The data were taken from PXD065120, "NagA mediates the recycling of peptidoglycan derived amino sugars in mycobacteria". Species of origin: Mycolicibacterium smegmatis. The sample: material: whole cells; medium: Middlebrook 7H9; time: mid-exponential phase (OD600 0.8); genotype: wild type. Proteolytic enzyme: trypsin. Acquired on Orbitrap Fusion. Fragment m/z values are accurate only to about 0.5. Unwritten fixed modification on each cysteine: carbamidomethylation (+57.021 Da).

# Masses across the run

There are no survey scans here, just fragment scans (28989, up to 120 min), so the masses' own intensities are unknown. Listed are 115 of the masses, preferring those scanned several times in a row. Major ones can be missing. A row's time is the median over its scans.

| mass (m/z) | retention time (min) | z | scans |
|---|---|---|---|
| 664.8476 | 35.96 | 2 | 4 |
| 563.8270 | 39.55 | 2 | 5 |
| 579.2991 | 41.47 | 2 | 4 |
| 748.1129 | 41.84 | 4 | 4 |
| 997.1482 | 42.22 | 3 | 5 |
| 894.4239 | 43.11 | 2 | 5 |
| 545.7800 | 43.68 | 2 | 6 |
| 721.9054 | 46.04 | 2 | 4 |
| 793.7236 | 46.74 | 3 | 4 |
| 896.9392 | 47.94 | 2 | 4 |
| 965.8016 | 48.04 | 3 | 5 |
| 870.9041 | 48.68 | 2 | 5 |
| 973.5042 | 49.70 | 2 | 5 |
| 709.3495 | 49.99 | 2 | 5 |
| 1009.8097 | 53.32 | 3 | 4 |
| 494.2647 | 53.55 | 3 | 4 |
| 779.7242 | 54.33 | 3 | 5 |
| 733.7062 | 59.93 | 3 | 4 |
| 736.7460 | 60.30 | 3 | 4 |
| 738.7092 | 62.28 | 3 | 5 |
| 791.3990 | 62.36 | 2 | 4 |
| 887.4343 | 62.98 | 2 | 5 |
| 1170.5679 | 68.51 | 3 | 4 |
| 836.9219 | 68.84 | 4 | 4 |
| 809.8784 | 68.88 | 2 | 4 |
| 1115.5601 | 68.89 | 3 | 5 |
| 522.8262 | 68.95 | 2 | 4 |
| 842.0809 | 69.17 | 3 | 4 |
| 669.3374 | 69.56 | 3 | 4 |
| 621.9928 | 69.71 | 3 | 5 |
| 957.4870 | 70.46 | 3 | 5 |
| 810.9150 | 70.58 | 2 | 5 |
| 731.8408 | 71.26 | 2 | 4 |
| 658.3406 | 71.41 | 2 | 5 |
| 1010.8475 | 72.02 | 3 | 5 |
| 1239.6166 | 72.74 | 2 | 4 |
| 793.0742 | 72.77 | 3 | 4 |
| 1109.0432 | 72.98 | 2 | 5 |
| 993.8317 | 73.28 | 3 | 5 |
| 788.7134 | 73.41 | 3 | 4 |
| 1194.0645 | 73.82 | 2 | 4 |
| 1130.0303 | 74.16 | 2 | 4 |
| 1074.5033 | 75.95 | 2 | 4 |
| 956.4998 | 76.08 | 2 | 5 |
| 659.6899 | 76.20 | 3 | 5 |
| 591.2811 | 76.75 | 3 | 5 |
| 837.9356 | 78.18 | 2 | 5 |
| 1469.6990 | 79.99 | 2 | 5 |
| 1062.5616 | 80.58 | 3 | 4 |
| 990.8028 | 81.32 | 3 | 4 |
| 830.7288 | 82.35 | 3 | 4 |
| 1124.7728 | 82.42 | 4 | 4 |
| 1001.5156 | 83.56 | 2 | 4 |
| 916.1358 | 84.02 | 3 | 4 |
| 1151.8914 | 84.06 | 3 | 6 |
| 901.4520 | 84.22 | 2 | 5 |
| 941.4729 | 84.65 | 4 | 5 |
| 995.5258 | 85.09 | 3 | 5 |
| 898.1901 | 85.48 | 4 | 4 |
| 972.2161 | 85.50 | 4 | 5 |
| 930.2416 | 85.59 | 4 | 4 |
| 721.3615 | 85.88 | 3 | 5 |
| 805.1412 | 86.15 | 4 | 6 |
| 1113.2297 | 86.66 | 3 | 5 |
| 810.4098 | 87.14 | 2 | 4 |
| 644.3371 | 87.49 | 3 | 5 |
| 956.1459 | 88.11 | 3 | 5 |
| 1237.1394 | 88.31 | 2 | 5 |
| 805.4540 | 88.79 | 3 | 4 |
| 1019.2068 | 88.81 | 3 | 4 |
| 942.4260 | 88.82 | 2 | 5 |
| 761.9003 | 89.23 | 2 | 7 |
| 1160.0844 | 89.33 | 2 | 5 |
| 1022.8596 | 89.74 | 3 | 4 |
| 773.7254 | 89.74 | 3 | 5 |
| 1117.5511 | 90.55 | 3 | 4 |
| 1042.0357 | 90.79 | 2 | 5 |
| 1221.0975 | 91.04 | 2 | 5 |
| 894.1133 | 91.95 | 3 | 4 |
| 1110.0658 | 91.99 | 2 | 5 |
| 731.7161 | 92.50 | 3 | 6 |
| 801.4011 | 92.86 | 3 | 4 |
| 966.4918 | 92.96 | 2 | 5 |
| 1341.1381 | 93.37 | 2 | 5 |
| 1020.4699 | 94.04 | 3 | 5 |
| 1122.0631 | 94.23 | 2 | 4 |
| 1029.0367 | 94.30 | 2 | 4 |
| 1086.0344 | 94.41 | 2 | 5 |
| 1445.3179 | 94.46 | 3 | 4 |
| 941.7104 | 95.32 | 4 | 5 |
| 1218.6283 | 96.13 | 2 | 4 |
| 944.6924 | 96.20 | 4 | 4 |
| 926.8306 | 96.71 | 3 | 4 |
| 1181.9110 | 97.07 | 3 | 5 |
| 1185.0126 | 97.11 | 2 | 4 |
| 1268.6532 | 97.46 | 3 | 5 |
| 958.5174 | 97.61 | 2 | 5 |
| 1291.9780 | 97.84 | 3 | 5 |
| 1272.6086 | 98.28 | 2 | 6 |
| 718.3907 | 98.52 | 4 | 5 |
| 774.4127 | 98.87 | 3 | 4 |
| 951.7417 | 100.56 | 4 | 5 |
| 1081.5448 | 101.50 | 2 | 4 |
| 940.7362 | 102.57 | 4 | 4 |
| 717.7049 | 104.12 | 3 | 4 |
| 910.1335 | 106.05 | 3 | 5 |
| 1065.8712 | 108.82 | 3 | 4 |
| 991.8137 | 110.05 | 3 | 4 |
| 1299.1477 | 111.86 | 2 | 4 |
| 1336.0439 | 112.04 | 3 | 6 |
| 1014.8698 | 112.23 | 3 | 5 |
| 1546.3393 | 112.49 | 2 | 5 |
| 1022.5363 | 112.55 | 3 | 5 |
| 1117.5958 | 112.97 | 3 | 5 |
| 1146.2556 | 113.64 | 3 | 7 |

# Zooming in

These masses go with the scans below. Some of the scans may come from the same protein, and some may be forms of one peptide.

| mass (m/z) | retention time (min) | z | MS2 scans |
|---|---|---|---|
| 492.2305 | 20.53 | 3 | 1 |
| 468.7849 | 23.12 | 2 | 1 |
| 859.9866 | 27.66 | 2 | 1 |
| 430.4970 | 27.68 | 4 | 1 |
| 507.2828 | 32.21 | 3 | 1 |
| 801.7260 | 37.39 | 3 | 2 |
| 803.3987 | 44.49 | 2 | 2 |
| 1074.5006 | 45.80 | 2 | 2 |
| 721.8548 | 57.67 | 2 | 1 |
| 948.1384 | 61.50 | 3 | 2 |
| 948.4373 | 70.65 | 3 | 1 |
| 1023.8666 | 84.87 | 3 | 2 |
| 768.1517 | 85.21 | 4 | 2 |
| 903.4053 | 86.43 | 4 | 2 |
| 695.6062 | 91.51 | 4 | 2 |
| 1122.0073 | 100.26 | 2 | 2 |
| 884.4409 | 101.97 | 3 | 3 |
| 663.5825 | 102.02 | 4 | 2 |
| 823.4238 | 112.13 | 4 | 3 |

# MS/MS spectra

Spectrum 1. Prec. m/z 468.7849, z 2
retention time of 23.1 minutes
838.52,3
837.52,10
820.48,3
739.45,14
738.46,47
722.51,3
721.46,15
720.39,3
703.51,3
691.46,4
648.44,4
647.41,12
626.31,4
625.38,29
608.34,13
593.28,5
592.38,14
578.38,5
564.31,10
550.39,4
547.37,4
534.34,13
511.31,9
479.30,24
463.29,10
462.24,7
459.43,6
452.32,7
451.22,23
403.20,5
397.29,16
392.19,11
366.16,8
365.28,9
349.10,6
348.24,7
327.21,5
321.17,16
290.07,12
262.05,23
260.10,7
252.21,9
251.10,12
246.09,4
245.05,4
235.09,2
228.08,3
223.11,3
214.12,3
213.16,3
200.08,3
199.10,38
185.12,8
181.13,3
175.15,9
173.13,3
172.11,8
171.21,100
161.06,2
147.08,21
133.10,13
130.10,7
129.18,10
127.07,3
Marked peaks: 147.08 = y1, 260.10 = y2, 397.29 = y3, 511.31 = y4, 625.38 = y5, 738.46 = y6, 837.52 = y7, 199.10 = b2, 129.18 = y1-H2O, 608.34 = y5-NH3, 720.39 = y6-H2O, 721.46 = y6-NH3, 820.48 = y7-NH3, 181.13 = b2-H2O, 171.21 = a2, 626.31 = y5 isotope, 722.51 = y6-NH3 isotope, 739.45 = y6 isotope, 838.52 = y7 isotope
Putative peptide: VVINNHLK (99%)

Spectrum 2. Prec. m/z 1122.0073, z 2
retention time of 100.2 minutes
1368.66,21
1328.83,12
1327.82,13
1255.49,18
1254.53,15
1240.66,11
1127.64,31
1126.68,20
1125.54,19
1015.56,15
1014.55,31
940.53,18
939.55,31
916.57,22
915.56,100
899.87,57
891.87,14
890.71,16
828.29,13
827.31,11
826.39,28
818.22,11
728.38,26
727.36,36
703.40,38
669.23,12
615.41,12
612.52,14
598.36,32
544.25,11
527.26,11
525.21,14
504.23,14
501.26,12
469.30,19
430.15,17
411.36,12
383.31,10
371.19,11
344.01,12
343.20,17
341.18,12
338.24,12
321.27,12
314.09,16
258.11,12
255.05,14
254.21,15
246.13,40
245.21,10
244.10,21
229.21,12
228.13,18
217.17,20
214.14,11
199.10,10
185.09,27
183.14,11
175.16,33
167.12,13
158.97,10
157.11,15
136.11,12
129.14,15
Marked peaks: 338.24 = y2, 469.30 = y3, 598.36 = y4, 727.36 = y5, 826.39 = y6, 939.55 = y7, 1125.54 = y8, 1254.53 = y9, 1368.66 = y10, 899.87 = y14++, 321.27 = y2-NH3, 244.10 = b3-H2O, 341.18 = b4-H2O, 525.21 = b6-H2O, 157.11 = b2-H2O or y1-H2O, 175.16 = y1 or b2, 136.11 = Y immonium, 827.31 = y6 isotope, 940.53 = y7 isotope
Putative peptide: SSSPSPFGQNEWLVEEMYR (99%)

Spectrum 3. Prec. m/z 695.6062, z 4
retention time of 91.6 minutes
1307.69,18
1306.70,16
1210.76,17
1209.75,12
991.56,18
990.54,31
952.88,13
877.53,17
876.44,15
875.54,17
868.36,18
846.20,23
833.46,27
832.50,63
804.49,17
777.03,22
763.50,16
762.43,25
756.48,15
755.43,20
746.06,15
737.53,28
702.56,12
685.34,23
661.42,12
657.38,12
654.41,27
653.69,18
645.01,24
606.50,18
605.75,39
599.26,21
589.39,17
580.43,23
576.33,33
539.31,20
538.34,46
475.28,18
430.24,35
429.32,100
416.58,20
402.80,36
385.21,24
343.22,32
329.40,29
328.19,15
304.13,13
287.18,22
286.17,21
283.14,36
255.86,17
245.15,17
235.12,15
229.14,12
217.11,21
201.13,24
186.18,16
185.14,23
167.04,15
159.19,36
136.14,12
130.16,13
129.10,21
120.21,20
Marked peaks: 429.32 = y4, 576.33 = y5, 762.43 = y6, 875.54 = y7, 990.54 = y8, 737.53 = y13++, 304.13 = b2, 201.13 = b3++, 538.34 = b4, 685.34 = b5, 343.22 = b5++, 832.50 = b6, 589.39 = b9++, 1306.70 = b10, 702.56 = b11++, 746.06 = b12++, 846.20 = b14++, 952.88 = b16++, 129.10 = y1-H2O, 286.17 = b2-H2O, 287.18 = b2-NH3, 657.38 = a5, 159.19 = W immonium, 430.24 = y4 isotope, 539.31 = b4 isotope, 763.50 = y6 isotope, 833.46 = b6 isotope, 991.56 = y8 isotope
Putative peptide: FRPHFFPFTEPSAEVDIWFPGKK (99%)

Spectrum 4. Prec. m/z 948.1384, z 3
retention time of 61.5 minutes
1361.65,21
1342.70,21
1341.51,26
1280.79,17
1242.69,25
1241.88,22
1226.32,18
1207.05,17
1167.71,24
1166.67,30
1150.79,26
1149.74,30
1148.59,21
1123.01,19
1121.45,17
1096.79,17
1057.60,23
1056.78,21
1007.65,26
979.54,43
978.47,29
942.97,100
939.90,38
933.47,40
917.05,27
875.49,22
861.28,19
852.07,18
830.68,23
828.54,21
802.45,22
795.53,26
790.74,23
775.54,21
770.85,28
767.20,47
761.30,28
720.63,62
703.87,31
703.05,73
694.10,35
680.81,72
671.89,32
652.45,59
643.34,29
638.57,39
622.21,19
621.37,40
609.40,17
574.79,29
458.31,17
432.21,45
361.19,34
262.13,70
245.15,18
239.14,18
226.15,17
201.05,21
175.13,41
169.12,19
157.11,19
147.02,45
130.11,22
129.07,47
Marked peaks: 147.02 = y1, 262.13 = y2, 361.19 = y3, 432.21 = y4, 1242.69 = y11, 770.85 = y14++, 933.47 = y17++, 621.37 = b5, 978.47 = b8, 1166.67 = b10, 652.45 = b11++, 703.05 = b12++, 942.97 = b16++, 1056.78 = b18++, 1121.45 = b19++, 1149.74 = b20++, 1241.88 = b22++, 861.28 = b23+++, 129.07 = y1-H2O, 245.15 = y2-NH3, 1148.59 = b10-H2O, 622.21 = b5 isotope, 1167.71 = b10 isotope
Putative peptide: TFRTDELDSTHTPVFHQVEGLAVDK (99%)

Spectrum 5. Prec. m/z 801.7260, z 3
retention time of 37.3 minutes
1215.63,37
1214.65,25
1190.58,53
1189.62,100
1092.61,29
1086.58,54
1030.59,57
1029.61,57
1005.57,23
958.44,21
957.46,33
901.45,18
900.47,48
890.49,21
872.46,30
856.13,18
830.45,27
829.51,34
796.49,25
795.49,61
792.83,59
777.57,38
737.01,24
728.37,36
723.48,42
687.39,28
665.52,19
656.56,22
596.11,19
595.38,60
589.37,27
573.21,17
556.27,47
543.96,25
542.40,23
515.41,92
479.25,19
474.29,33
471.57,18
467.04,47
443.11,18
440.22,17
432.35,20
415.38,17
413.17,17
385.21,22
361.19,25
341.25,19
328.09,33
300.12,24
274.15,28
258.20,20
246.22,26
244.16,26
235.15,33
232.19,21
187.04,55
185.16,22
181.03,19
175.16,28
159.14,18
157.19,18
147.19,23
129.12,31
Marked peaks: 147.19 = y1, 361.19 = y3, 432.35 = y4, 777.57 = y7, 890.49 = y8, 1005.57 = y9, 1092.61 = y10, 1189.62 = y11, 595.38 = y11++, 542.40 = b5, 300.12 = b6++, 728.37 = b7, 829.51 = b8, 900.47 = b9, 957.46 = b10, 479.25 = b10++, 1086.58 = b11, 543.96 = b11++, 1214.65 = b12, 656.56 = b13++, 415.38 = b8++ or y4-NH3, 872.46 = a9 or y8-H2O, 901.45 = b9 isotope, 958.44 = b10 isotope, 1190.58 = y11 isotope
Putative peptide: VRTQGGETAGEQPSDLSEEALTK (99%)

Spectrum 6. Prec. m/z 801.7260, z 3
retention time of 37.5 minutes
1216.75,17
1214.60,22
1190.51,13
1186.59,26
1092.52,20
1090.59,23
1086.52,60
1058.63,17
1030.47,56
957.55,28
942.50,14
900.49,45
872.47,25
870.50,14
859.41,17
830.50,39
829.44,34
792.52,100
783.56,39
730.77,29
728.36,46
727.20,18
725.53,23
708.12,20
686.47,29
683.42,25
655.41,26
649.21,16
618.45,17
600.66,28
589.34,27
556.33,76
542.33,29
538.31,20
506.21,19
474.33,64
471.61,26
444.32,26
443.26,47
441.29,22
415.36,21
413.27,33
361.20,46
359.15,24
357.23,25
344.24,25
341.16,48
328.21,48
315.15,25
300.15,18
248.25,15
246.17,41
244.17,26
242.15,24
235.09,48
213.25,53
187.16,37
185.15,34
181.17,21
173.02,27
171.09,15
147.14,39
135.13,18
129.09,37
Same precursor as scan 5 and at about the same time. The peaks in common include that scan's b8, b9, b10, b11, b12, y1, y3 and y10.
Marked peaks: 147.14 = y1, 248.25 = y2, 361.20 = y3, 181.17 = y3++, 1092.52 = y10, 357.23 = b3, 542.33 = b5, 300.15 = b6++, 728.36 = b7, 829.44 = b8, 900.49 = b9, 957.55 = b10, 1086.52 = b11, 1214.60 = b12, 344.24 = y3-NH3, 415.36 = b8++ or y4-NH3, 872.47 = y8-H2O or a9
Putative peptide: VRTQGGETAGEQPSDLSEEALTK (99%)

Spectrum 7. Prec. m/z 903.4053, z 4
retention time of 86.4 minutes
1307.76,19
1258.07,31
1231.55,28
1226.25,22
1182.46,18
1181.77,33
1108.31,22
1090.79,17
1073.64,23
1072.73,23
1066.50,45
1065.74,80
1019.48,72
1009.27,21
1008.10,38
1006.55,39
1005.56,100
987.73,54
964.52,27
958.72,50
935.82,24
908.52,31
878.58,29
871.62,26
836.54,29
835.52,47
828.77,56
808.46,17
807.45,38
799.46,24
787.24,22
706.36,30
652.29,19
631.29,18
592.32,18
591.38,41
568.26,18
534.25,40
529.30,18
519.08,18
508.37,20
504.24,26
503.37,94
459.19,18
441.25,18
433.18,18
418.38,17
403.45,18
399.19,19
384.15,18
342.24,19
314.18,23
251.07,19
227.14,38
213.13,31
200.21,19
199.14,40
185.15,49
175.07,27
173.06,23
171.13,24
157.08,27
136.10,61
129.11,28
Marked peaks: 175.07 = y1, 433.18 = y4, 591.38 = y6, 706.36 = y7, 807.45 = y8, 908.52 = y9, 1005.56 = y10, 503.37 = y10++, 1231.55 = y12, 534.25 = b4, 631.29 = b5, 403.45 = b7++, 1019.48 = b9, 828.77 = b14++, 958.72 = b16++, 1008.10 = b17++, 1065.74 = b18++, 1181.77 = b20-H2O++, 136.10 = Y immonium, 592.32 = y6 isotope, 808.46 = y8 isotope, 1006.55 = y10 isotope
Putative peptide: FRDDPSSVDPSWHEFLVDYSPEPTTDSASNGR (99%)

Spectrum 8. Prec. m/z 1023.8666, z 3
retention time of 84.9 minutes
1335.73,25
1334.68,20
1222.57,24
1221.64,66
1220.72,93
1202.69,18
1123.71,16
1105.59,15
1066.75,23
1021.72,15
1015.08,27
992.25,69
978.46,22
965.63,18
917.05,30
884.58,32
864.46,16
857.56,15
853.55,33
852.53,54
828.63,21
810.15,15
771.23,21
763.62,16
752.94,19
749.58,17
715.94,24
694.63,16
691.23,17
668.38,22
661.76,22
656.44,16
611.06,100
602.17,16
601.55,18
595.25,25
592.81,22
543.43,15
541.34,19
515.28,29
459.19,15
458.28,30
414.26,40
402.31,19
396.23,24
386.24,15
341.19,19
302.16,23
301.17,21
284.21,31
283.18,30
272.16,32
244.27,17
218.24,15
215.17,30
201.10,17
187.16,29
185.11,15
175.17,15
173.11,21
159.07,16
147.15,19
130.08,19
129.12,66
Marked peaks: 175.17 = y1, 272.16 = y2, 458.28 = y4, 595.25 = y5, 852.53 = y8, 965.63 = y9, 1066.75 = y10, 1123.71 = y11, 1220.72 = y12, 1334.68 = y13, 173.11 = b2, 301.17 = b3, 414.26 = b4, 515.28 = b5, 283.18 = b3-H2O, 396.23 = b4-H2O, 386.24 = a4, 611.06 = b12++ or y12++, 1202.69 = y12-H2O or b12-H2O, 853.55 = y8 isotope, 1221.64 = y12 isotope
Putative peptide: DGKLTAEDFSGVTISLTNPGTLGTVHSVPR (99%)

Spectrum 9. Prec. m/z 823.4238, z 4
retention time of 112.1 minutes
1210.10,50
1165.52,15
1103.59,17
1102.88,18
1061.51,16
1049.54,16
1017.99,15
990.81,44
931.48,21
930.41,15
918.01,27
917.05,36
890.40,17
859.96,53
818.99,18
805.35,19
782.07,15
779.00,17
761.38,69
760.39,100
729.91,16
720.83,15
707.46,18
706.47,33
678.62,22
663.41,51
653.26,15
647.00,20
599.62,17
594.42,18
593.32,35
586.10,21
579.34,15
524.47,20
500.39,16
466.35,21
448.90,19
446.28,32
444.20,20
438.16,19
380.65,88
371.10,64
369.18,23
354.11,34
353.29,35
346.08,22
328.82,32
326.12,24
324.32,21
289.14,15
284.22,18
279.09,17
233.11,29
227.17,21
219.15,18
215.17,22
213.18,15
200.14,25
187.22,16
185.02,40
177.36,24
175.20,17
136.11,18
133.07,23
Marked peaks: 175.20 = y1, 371.10 = y3, 500.39 = y4, 663.41 = y5, 760.39 = y6, 380.65 = y6++, 930.41 = y8, 859.96 = y14++, 917.05 = y15++, 990.81 = y16++, 215.17 = b2, 593.32 = b5, 706.47 = b6, 1049.54 = b9, 729.91 = b12++, 1210.10 = b20++, 353.29 = y3-H2O, 187.22 = a2, 324.32 = a3, 136.11 = Y immonium, 594.42 = b5 isotope, 707.46 = b6 isotope
Putative peptide: TIHQLLLDDDFFDEIFRELGIPYEPVR (99%)

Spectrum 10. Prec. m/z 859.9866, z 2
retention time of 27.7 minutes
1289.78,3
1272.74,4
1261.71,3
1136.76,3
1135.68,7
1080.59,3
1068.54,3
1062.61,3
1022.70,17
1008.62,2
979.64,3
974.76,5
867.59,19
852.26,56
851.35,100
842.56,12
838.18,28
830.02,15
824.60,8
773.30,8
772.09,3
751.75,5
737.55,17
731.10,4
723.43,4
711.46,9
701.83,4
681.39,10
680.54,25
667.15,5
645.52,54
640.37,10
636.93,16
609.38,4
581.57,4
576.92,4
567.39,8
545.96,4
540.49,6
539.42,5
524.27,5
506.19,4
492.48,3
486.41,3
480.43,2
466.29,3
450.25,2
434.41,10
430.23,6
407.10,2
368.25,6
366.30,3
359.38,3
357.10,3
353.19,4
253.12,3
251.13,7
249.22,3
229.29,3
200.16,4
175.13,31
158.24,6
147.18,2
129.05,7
Marked peaks: 175.13 = y1, 359.38 = y3, 640.37 = y6, 711.46 = y7, 867.59 = y8, 434.41 = y8++, 576.92 = y11++, 200.16 = b2, 567.39 = b5, 680.54 = b6, 737.55 = b7, 1008.62 = b9, 773.30 = b15++, 158.24 = y1-NH3, 229.29 = y2-NH3, 1022.70 = y10-NH3, 1135.68 = y11-NH3, 1062.61 = b10-NH3, 539.42 = a5, 1261.71 = a12, 645.52 = y12++ or b12++, 851.35 = prec-H2O++, 681.39 = b6 isotope, 1136.76 = y11-NH3 isotope
Putative peptide: AKTEHLGDRAPIALAR (99%)

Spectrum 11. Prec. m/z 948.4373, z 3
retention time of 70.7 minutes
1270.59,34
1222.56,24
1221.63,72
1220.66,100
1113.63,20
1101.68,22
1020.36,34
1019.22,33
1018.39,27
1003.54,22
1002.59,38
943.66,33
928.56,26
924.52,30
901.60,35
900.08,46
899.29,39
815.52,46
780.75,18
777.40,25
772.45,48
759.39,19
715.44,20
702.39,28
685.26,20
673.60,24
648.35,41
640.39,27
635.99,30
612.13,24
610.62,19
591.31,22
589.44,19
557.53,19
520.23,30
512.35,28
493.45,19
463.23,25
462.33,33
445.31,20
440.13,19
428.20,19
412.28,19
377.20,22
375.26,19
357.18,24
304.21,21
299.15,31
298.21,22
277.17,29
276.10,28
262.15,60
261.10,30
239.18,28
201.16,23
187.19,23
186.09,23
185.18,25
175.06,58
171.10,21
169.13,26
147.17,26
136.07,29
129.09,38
Marked peaks: 175.06 = y1, 304.21 = y2, 520.23 = y4, 591.31 = y5, 648.35 = y6, 462.33 = y8++, 1220.66 = y11, 261.10 = b2, 702.39 = b7, 815.52 = b8, 928.56 = b9, 493.45 = b10++, 1113.63 = b12, 1270.59 = b25++, 759.39 = y7-NH3, 428.20 = b4-H2O, 685.26 = b7-NH3, 136.07 = Y immonium, 1221.63 = y11 isotope
Putative peptide: LM[Oxidation]QGQGAIIGAGAM[Oxidation]EYPAEFQGASEER (90%)

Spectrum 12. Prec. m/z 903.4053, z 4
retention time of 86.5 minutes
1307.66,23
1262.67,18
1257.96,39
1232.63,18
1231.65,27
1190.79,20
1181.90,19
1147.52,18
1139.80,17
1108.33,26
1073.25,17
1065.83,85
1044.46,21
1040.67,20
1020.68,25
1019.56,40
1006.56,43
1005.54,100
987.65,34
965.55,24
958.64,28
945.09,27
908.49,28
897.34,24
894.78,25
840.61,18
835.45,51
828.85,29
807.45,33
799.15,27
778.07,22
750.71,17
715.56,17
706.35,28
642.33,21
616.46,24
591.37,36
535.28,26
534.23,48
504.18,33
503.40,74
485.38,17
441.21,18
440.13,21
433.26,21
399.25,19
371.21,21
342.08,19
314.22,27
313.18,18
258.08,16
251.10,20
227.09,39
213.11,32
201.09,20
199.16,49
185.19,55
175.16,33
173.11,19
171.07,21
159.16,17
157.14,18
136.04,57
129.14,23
Same precursor as scan 7 and at about the same time. Recurring here: that scan's y4, y6, y7, y8, y9, y10, y10++ and y12.
Marked peaks: 175.16 = y1, 433.26 = y4, 591.37 = y6, 706.35 = y7, 807.45 = y8, 908.49 = y9, 1005.54 = y10, 503.40 = y10++, 1231.65 = y12, 616.46 = y12++, 799.15 = y15++, 534.23 = b4, 1019.56 = b9, 958.64 = b16++, 1065.83 = b18++, 1190.79 = b20++, 157.14 = y1-H2O, 136.04 = Y immonium, 159.16 = W immonium, 1006.56 = y10 isotope, 1020.68 = b9 isotope, 1232.63 = y12 isotope
Putative peptide: FRDDPSSVDPSWHEFLVDYSPEPTTDSASNGR (99%)

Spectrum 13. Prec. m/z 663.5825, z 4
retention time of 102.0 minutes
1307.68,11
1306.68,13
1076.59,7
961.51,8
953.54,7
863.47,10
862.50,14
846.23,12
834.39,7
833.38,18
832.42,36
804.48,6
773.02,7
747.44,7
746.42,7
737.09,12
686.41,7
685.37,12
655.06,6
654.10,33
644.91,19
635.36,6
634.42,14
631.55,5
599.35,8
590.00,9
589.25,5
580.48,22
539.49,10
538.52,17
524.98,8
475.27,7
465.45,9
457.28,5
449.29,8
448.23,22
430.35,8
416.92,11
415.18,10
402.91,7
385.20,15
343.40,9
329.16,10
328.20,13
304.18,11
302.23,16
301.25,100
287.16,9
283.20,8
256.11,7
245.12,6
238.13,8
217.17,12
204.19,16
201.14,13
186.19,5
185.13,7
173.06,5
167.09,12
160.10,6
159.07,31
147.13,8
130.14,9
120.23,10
Relative to scan 3, the neutral mass is about 128.09 Da lighter. Recurring here: scan 3's b2, b3++, b5, b5++, b6, b10 and b14++. Shifted by that mass: that scan's y4 to 301.25 (y3 here), y5 to 448.23 (y4 here), y6 to 634.42 (y5 here), y7 to 747.44 (y6 here), y8 to 862.50 (y7 here).
Marked peaks: 147.13 = y1, 204.19 = y2, 301.25 = y3, 448.23 = y4, 634.42 = y5, 747.44 = y6, 862.50 = y7, 961.51 = y8, 304.18 = b2, 201.14 = b3++, 685.37 = b5, 343.40 = b5++, 832.42 = b6, 416.92 = b6++, 465.45 = b7++, 1076.59 = b8, 1306.68 = b10, 654.10 = b10++, 846.23 = b14++, 130.14 = y1-NH3, 283.20 = y3-H2O, 430.35 = y4-H2O, 287.16 = b2-NH3, 737.09 = b12-H2O++, 804.48 = a6, 120.23 = F immonium, 159.07 = W immonium, 449.29 = y4 isotope, 635.36 = y5 isotope, 833.38 = b6 isotope, 1307.68 = b10 isotope
Putative peptide: FRPHFFPFTEPSAEVDIWFPGK (99%)

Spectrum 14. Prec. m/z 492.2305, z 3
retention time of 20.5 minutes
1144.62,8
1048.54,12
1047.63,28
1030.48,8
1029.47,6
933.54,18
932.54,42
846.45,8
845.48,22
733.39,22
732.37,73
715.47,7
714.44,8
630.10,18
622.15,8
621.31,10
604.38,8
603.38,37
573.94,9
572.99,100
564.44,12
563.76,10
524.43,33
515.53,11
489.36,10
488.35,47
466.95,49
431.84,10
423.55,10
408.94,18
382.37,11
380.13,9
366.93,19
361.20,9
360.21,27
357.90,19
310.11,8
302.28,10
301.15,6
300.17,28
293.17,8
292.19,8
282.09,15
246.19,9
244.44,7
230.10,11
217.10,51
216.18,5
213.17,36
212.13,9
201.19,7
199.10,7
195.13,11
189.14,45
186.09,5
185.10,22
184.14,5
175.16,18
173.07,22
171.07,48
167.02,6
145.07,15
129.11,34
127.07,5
Marked peaks: 175.16 = y1, 246.19 = y2, 360.21 = y3, 488.35 = y4, 603.38 = y5, 302.28 = y5++, 732.37 = y6, 366.93 = y6++, 845.48 = y7, 423.55 = y7++, 932.54 = y8, 466.95 = y8++, 1047.63 = y9, 524.43 = y9++, 1144.62 = y10, 572.99 = y10++, 382.37 = y10+++, 630.10 = y11++, 217.10 = b2, 357.90 = y6-H2O++, 1029.47 = y9-H2O, 1030.48 = y9-NH3, 199.10 = b2-H2O, 189.14 = a2, 361.20 = y3 isotope, 489.36 = y4 isotope, 604.38 = y5 isotope, 733.39 = y6 isotope, 846.45 = y7 isotope, 933.54 = y8 isotope, 1048.54 = y9 isotope
Putative peptide: TDNPDSIEDKNAR (99%)

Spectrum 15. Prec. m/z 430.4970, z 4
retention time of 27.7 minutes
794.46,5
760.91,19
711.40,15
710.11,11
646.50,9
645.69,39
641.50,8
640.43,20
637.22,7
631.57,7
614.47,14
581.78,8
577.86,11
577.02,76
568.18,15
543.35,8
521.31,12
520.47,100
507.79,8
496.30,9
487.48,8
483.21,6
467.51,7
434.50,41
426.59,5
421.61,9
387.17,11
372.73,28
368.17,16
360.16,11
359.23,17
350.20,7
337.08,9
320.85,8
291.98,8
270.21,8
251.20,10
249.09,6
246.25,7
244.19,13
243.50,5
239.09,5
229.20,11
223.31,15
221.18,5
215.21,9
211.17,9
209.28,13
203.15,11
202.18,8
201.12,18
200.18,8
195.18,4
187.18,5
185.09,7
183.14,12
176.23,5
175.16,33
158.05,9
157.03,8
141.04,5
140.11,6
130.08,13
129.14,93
Same neutral mass as scan 10, at another charge and at about the same time. Shared peaks include scan 10's b2, y1, y3, y6, y7, y8++ and y11++.
Marked peaks: 175.16 = y1, 246.25 = y2, 359.23 = y3, 543.35 = y5, 640.43 = y6, 320.85 = y6++, 711.40 = y7, 434.50 = y8++, 520.47 = y10++, 577.02 = y11++, 710.11 = y13++, 760.91 = y14++, 200.18 = b2, 337.08 = b9+++, 157.03 = y1-H2O, 158.05 = y1-NH3, 229.20 = y2-NH3, 183.14 = b2-NH3, 645.69 = y12++ or b12++, 641.50 = y6 isotope
Putative peptide: AKTEHLGDRAPIALAR (99%)

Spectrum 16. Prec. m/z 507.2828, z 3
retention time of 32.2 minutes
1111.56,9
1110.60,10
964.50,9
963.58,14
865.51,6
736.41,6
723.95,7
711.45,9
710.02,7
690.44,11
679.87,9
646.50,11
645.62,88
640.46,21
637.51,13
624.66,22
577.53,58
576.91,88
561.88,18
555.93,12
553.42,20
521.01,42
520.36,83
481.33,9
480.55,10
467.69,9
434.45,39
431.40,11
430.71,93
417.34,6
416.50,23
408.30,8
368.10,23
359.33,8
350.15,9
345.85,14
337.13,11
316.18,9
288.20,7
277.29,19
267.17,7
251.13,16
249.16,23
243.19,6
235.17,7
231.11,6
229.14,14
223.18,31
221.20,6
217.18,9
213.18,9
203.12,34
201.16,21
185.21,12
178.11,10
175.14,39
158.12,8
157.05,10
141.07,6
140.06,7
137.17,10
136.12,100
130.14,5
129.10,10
Compared with scan 10, this peptide measures about 199.13 Da lighter. Recurring here: scan 10's y1, y3, y6, y7, y8++ and y11++. Moved by the same mass: scan 10's b5 to 368.10 (b3 here).
Marked peaks: 175.14 = y1, 359.33 = y3, 640.46 = y6, 711.45 = y7, 434.45 = y8++, 520.36 = y10++, 576.91 = y11++, 645.62 = y12++, 430.71 = y12+++, 710.02 = y13++, 231.11 = b2, 368.10 = b3, 157.05 = y1-H2O, 229.14 = y2-NH3, 213.18 = b2-H2O, 350.15 = b3-H2O, 203.12 = a2
Putative peptide: TEHLGDRAPIALAR (99%)

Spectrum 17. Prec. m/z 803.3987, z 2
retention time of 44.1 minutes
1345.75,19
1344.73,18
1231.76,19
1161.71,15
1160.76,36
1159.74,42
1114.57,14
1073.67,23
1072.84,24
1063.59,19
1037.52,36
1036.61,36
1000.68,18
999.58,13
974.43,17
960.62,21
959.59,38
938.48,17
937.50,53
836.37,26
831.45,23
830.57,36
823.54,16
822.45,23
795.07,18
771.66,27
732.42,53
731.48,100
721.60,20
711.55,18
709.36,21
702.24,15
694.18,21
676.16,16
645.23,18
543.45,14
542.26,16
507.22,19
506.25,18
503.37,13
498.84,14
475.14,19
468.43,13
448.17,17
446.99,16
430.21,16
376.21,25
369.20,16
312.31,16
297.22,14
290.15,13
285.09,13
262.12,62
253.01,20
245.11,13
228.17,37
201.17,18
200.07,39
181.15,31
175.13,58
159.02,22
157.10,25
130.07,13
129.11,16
Marked peaks: 175.13 = y1, 731.48 = y7, 830.57 = y8, 959.59 = y9, 1159.74 = y11, 1344.73 = y13, 262.12 = b2, 376.21 = b3, 157.10 = y1-H2O, 245.11 = b2-NH3, 430.21 = b4-NH3, 506.25 = a5, 732.42 = y7 isotope, 831.45 = y8 isotope, 960.62 = y9 isotope, 1160.76 = y11 isotope
Putative peptide: NM[Oxidation]NASLEVPTATSVR (99%)

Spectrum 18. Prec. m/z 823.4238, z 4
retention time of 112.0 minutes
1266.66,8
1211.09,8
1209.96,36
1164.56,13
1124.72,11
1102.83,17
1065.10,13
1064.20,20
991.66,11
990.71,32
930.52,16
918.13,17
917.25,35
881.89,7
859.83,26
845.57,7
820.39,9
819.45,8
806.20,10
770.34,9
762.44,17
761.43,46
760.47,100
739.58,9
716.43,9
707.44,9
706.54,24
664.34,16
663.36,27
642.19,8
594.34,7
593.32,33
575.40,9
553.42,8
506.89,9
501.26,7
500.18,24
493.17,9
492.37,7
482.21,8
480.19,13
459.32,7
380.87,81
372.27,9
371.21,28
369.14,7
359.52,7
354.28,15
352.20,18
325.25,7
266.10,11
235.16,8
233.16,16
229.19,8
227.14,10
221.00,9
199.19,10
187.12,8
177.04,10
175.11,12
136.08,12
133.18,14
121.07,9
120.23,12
Same precursor as scan 9 and at about the same time. Shared peaks include scan 9's y4, y5, y6, y6++, y8, y14++, y15++ and y16++.
Marked peaks: 175.11 = y1, 371.21 = y3, 500.18 = y4, 663.36 = y5, 760.47 = y6, 380.87 = y6++, 930.52 = y8, 859.83 = y14++, 917.25 = y15++, 990.71 = y16++, 352.20 = b3, 480.19 = b4, 593.32 = b5, 706.54 = b6, 819.45 = b7, 1164.56 = b10, 1124.72 = b18++, 1209.96 = b20++, 482.21 = y4-H2O, 575.40 = b5-H2O, 187.12 = a2, 1064.20 = y17++ or y26+++, 136.08 = Y immonium, 372.27 = y3 isotope, 501.26 = y4 isotope, 594.34 = b5 isotope, 707.44 = b6 isotope, 761.43 = y6 isotope
Putative peptide: TIHQLLLDDDFFDEIFRELGIPYEPVR (99%)

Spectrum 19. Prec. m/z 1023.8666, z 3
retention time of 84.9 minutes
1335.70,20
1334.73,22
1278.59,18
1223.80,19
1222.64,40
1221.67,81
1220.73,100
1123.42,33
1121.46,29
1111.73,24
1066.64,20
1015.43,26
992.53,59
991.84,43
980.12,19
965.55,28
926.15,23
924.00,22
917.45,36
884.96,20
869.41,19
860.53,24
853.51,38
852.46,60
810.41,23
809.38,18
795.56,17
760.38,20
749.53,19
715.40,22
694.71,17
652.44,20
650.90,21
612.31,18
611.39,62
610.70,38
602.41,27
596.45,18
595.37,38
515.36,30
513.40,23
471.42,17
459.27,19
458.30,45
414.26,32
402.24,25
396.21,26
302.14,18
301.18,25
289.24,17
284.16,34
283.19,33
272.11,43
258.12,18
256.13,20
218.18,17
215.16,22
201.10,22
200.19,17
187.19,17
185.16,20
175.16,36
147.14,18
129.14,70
The same precursor as scan 8 and at about the same time. The peaks in common include scan 8's y2, y4, y5, y8, y9, y10, y12 and y13.
Marked peaks: 175.16 = y1, 272.11 = y2, 458.30 = y4, 595.37 = y5, 795.56 = y7, 852.46 = y8, 965.55 = y9, 1066.64 = y10, 1220.73 = y12, 1334.73 = y13, 1278.59 = y25++, 924.00 = y27+++, 301.18 = b3, 414.26 = b4, 515.36 = b5, 258.12 = b5++, 715.40 = b7, 1121.46 = b11, 1111.73 = y22-H2O++, 283.19 = b3-H2O, 284.16 = b3-NH3, 396.21 = b4-H2O, 610.70 = b12++ or y12++, 459.27 = y4 isotope, 596.45 = y5 isotope, 853.51 = y8 isotope, 1221.67 = y12 isotope, 1335.70 = y13 isotope
Putative peptide: DGKLTAEDFSGVTISLTNPGTLGTVHSVPR (99%)

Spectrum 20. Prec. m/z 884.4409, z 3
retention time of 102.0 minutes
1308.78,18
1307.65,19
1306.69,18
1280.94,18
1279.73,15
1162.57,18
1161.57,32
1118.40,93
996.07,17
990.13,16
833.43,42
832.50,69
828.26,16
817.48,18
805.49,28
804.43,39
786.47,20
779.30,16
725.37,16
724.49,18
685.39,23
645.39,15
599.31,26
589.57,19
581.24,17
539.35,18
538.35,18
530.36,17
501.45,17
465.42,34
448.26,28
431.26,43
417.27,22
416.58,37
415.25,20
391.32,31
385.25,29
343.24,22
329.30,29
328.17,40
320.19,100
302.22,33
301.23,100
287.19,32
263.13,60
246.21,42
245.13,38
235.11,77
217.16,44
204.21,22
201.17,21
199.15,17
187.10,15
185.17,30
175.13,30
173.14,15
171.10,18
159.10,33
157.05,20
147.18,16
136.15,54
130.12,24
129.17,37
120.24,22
Same neutral mass as scan 13, in a different charge state and at about the same time. The peaks in common include that scan's b5++, b6, b7++, b10, y1, y2, y3 and y4.
Marked peaks: 147.18 = y1, 204.21 = y2, 301.23 = y3, 448.26 = y4, 1161.57 = y10, 201.17 = b3++, 538.35 = b4, 685.39 = b5, 343.24 = b5++, 832.50 = b6, 465.42 = b7++, 589.57 = b9++, 1306.69 = b10, 129.17 = y1-H2O, 187.10 = y2-NH3, 287.19 = b2-NH3, 120.24 = F immonium, 159.10 = W immonium, 833.43 = b6 isotope, 1162.57 = y10 isotope, 1307.65 = b10 isotope
Putative peptide: FRPHFFPFTEPSAEVDIWFPGK (99%)

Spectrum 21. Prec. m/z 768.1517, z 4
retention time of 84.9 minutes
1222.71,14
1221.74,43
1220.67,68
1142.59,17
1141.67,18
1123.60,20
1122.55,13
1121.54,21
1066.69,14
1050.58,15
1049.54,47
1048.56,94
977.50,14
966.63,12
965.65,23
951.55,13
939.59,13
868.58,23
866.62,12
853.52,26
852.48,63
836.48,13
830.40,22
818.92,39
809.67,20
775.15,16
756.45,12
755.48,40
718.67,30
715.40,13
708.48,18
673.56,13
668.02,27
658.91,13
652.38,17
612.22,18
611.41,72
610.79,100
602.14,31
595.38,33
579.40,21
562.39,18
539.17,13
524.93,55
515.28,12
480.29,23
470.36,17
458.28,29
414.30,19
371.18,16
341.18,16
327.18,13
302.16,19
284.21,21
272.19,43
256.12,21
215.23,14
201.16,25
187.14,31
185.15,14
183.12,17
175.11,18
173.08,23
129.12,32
Same neutral mass as scan 8, in a different charge state and at about the same time. Recurring here: that scan's y2, y4, y5, y8, y9, y10, y11 and y12.
Marked peaks: 175.11 = y1, 272.19 = y2, 371.18 = y3, 458.28 = y4, 595.38 = y5, 852.48 = y8, 965.65 = y9, 1066.69 = y10, 1123.60 = y11, 562.39 = y11++, 1220.67 = y12, 668.02 = y13++, 718.67 = y14++, 775.15 = y15++, 818.92 = y16++, 173.08 = b2, 414.30 = b4, 515.28 = b5, 715.40 = b7, 830.40 = b8, 977.50 = b9, 1121.54 = b11, 868.58 = b17++, 610.79 = b12++ or y12++, 853.52 = y8 isotope, 966.63 = y9 isotope, 1122.55 = b11 isotope, 1221.74 = y12 isotope
Putative peptide: DGKLTAEDFSGVTISLTNPGTLGTVHSVPR (99%)

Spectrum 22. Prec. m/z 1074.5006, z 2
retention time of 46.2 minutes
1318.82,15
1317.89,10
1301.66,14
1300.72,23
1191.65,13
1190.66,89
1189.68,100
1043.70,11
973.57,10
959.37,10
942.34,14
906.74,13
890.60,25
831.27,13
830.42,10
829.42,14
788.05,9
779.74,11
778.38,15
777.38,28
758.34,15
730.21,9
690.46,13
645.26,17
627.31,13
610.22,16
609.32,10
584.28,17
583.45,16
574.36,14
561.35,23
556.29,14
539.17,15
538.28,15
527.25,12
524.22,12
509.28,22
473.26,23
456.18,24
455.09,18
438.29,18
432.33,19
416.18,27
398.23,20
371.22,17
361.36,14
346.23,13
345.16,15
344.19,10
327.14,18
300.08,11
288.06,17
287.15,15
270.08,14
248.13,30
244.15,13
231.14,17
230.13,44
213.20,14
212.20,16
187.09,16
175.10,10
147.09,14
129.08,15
Relative to scan 5, this peptide measures about 255.17 Da lighter. Shared peaks include that scan's y1, y3, y4, y7, y8 and y11. Moved by the same mass: scan 5's b5 to 287.15 (b3 here), b7 to 473.26 (b5 here), b8 to 574.36 (b6 here), b9 to 645.26 (b7 here), b11 to 831.27 (b9 here).
Marked peaks: 147.09 = y1, 248.13 = y2, 361.36 = y3, 432.33 = y4, 561.35 = y5, 690.46 = y6, 777.38 = y7, 890.60 = y8, 1189.68 = y11, 788.05 = y15++, 230.13 = b2, 287.15 = b3, 344.19 = b4, 473.26 = b5, 574.36 = b6, 645.26 = b7, 831.27 = b9, 959.37 = b10, 129.08 = y1-H2O, 212.20 = b2-H2O, 270.08 = b3-NH3, 327.14 = b4-NH3, 456.18 = b5-NH3, 556.29 = b6-H2O, 627.31 = b7-H2O, 942.34 = b10-NH3, 778.38 = y7 isotope, 1190.66 = y11 isotope
Putative peptide: TQGGETAGEQPSDLSEEALTK (99%)

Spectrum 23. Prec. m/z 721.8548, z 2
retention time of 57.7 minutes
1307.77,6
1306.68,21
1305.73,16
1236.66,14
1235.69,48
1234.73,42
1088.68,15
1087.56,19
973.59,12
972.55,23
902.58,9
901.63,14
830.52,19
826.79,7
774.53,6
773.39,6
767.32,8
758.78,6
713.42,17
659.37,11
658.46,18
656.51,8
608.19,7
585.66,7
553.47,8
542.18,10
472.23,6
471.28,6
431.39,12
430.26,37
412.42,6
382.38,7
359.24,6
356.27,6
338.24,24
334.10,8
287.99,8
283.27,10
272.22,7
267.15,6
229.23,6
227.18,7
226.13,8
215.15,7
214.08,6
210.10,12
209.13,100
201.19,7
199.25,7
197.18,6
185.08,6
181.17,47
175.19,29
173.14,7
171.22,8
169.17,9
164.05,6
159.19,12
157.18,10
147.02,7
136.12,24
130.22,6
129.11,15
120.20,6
Marked peaks: 175.19 = y1, 359.24 = y3, 430.26 = y4, 658.46 = y6, 773.39 = y7, 830.52 = y8, 901.63 = y9, 972.55 = y10, 1087.56 = y11, 1234.73 = y12, 1305.73 = y13, 209.13 = b2, 356.27 = b3, 471.28 = b4, 542.18 = b5, 157.18 = y1-H2O, 229.23 = y2-NH3, 412.42 = y4-H2O, 338.24 = b3-H2O, 767.32 = b8-H2O, 181.17 = a2, 120.20 = F immonium, 431.39 = y4 isotope, 902.58 = y9 isotope, 973.59 = y10 isotope, 1088.68 = y11 isotope
Putative peptide: HAFDAAGDLDALAR (99%)

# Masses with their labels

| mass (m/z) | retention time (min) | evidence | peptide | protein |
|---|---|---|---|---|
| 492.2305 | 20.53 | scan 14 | TDNPDSIEDKNAR | kgd |
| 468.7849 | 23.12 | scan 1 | VVINNHLK | kgd |
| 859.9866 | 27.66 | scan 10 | AKTEHLGDRAPIALAR | pheS |
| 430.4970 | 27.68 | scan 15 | AKTEHLGDRAPIALAR | pheS |
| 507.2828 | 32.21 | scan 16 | TEHLGDRAPIALAR | pheS |
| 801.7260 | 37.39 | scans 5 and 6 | VRTQGGETAGEQPSDLSEEALTK | pheS |
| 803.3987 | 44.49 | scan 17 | NM[Oxidation]NASLEVPTATSVR | kgd |
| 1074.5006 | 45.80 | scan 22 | TQGGETAGEQPSDLSEEALTK | pheS |
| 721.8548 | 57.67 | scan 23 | HAFDAAGDLDALAR | pheS |
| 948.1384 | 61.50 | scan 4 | TFRTDELDSTHTPVFHQVEGLAVDK | pheS |
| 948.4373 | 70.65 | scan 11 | LM[Oxidation]QGQGAIIGAGAM[Oxidation]EYPAEFQGASEER | kgd |
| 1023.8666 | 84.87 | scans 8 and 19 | DGKLTAEDFSGVTISLTNPGTLGTVHSVPR | kgd |
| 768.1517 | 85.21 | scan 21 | DGKLTAEDFSGVTISLTNPGTLGTVHSVPR | kgd |
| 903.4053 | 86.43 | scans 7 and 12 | FRDDPSSVDPSWHEFLVDYSPEPTTDSASNGR | kgd |
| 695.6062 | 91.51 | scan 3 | FRPHFFPFTEPSAEVDIWFPGKK | pheS |
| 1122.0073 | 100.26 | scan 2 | SSSPSPFGQNEWLVEEMYR | kgd |
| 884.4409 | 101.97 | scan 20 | FRPHFFPFTEPSAEVDIWFPGK | pheS |
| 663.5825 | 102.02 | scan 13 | FRPHFFPFTEPSAEVDIWFPGK | pheS |
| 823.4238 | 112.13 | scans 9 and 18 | TIHQLLLDDDFFDEIFRELGIPYEPVR | kgd |

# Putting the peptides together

- Scans 1, 2, 7, 8, 9, 11, 12, 14, 17, 18, 19 and 21: 8 peptides of Multifunctional 2-oxoglutarate metabolism enzyme (kgd, A0R2B1). These scans cover residues 2-20, 22-53, 115-129, 141-148, 240-296, 328-354 and 357-369 of its 1227 residues.
- Scans 3, 4, 5, 6, 10, 13, 15, 16, 20, 22 and 23: 8 peptides of Phenylalanine--tRNA ligase alpha subunit (pheS, I7FN65). These scans cover residues 2-24, 31-60, 214-238 and 265-287 of its 356 residues.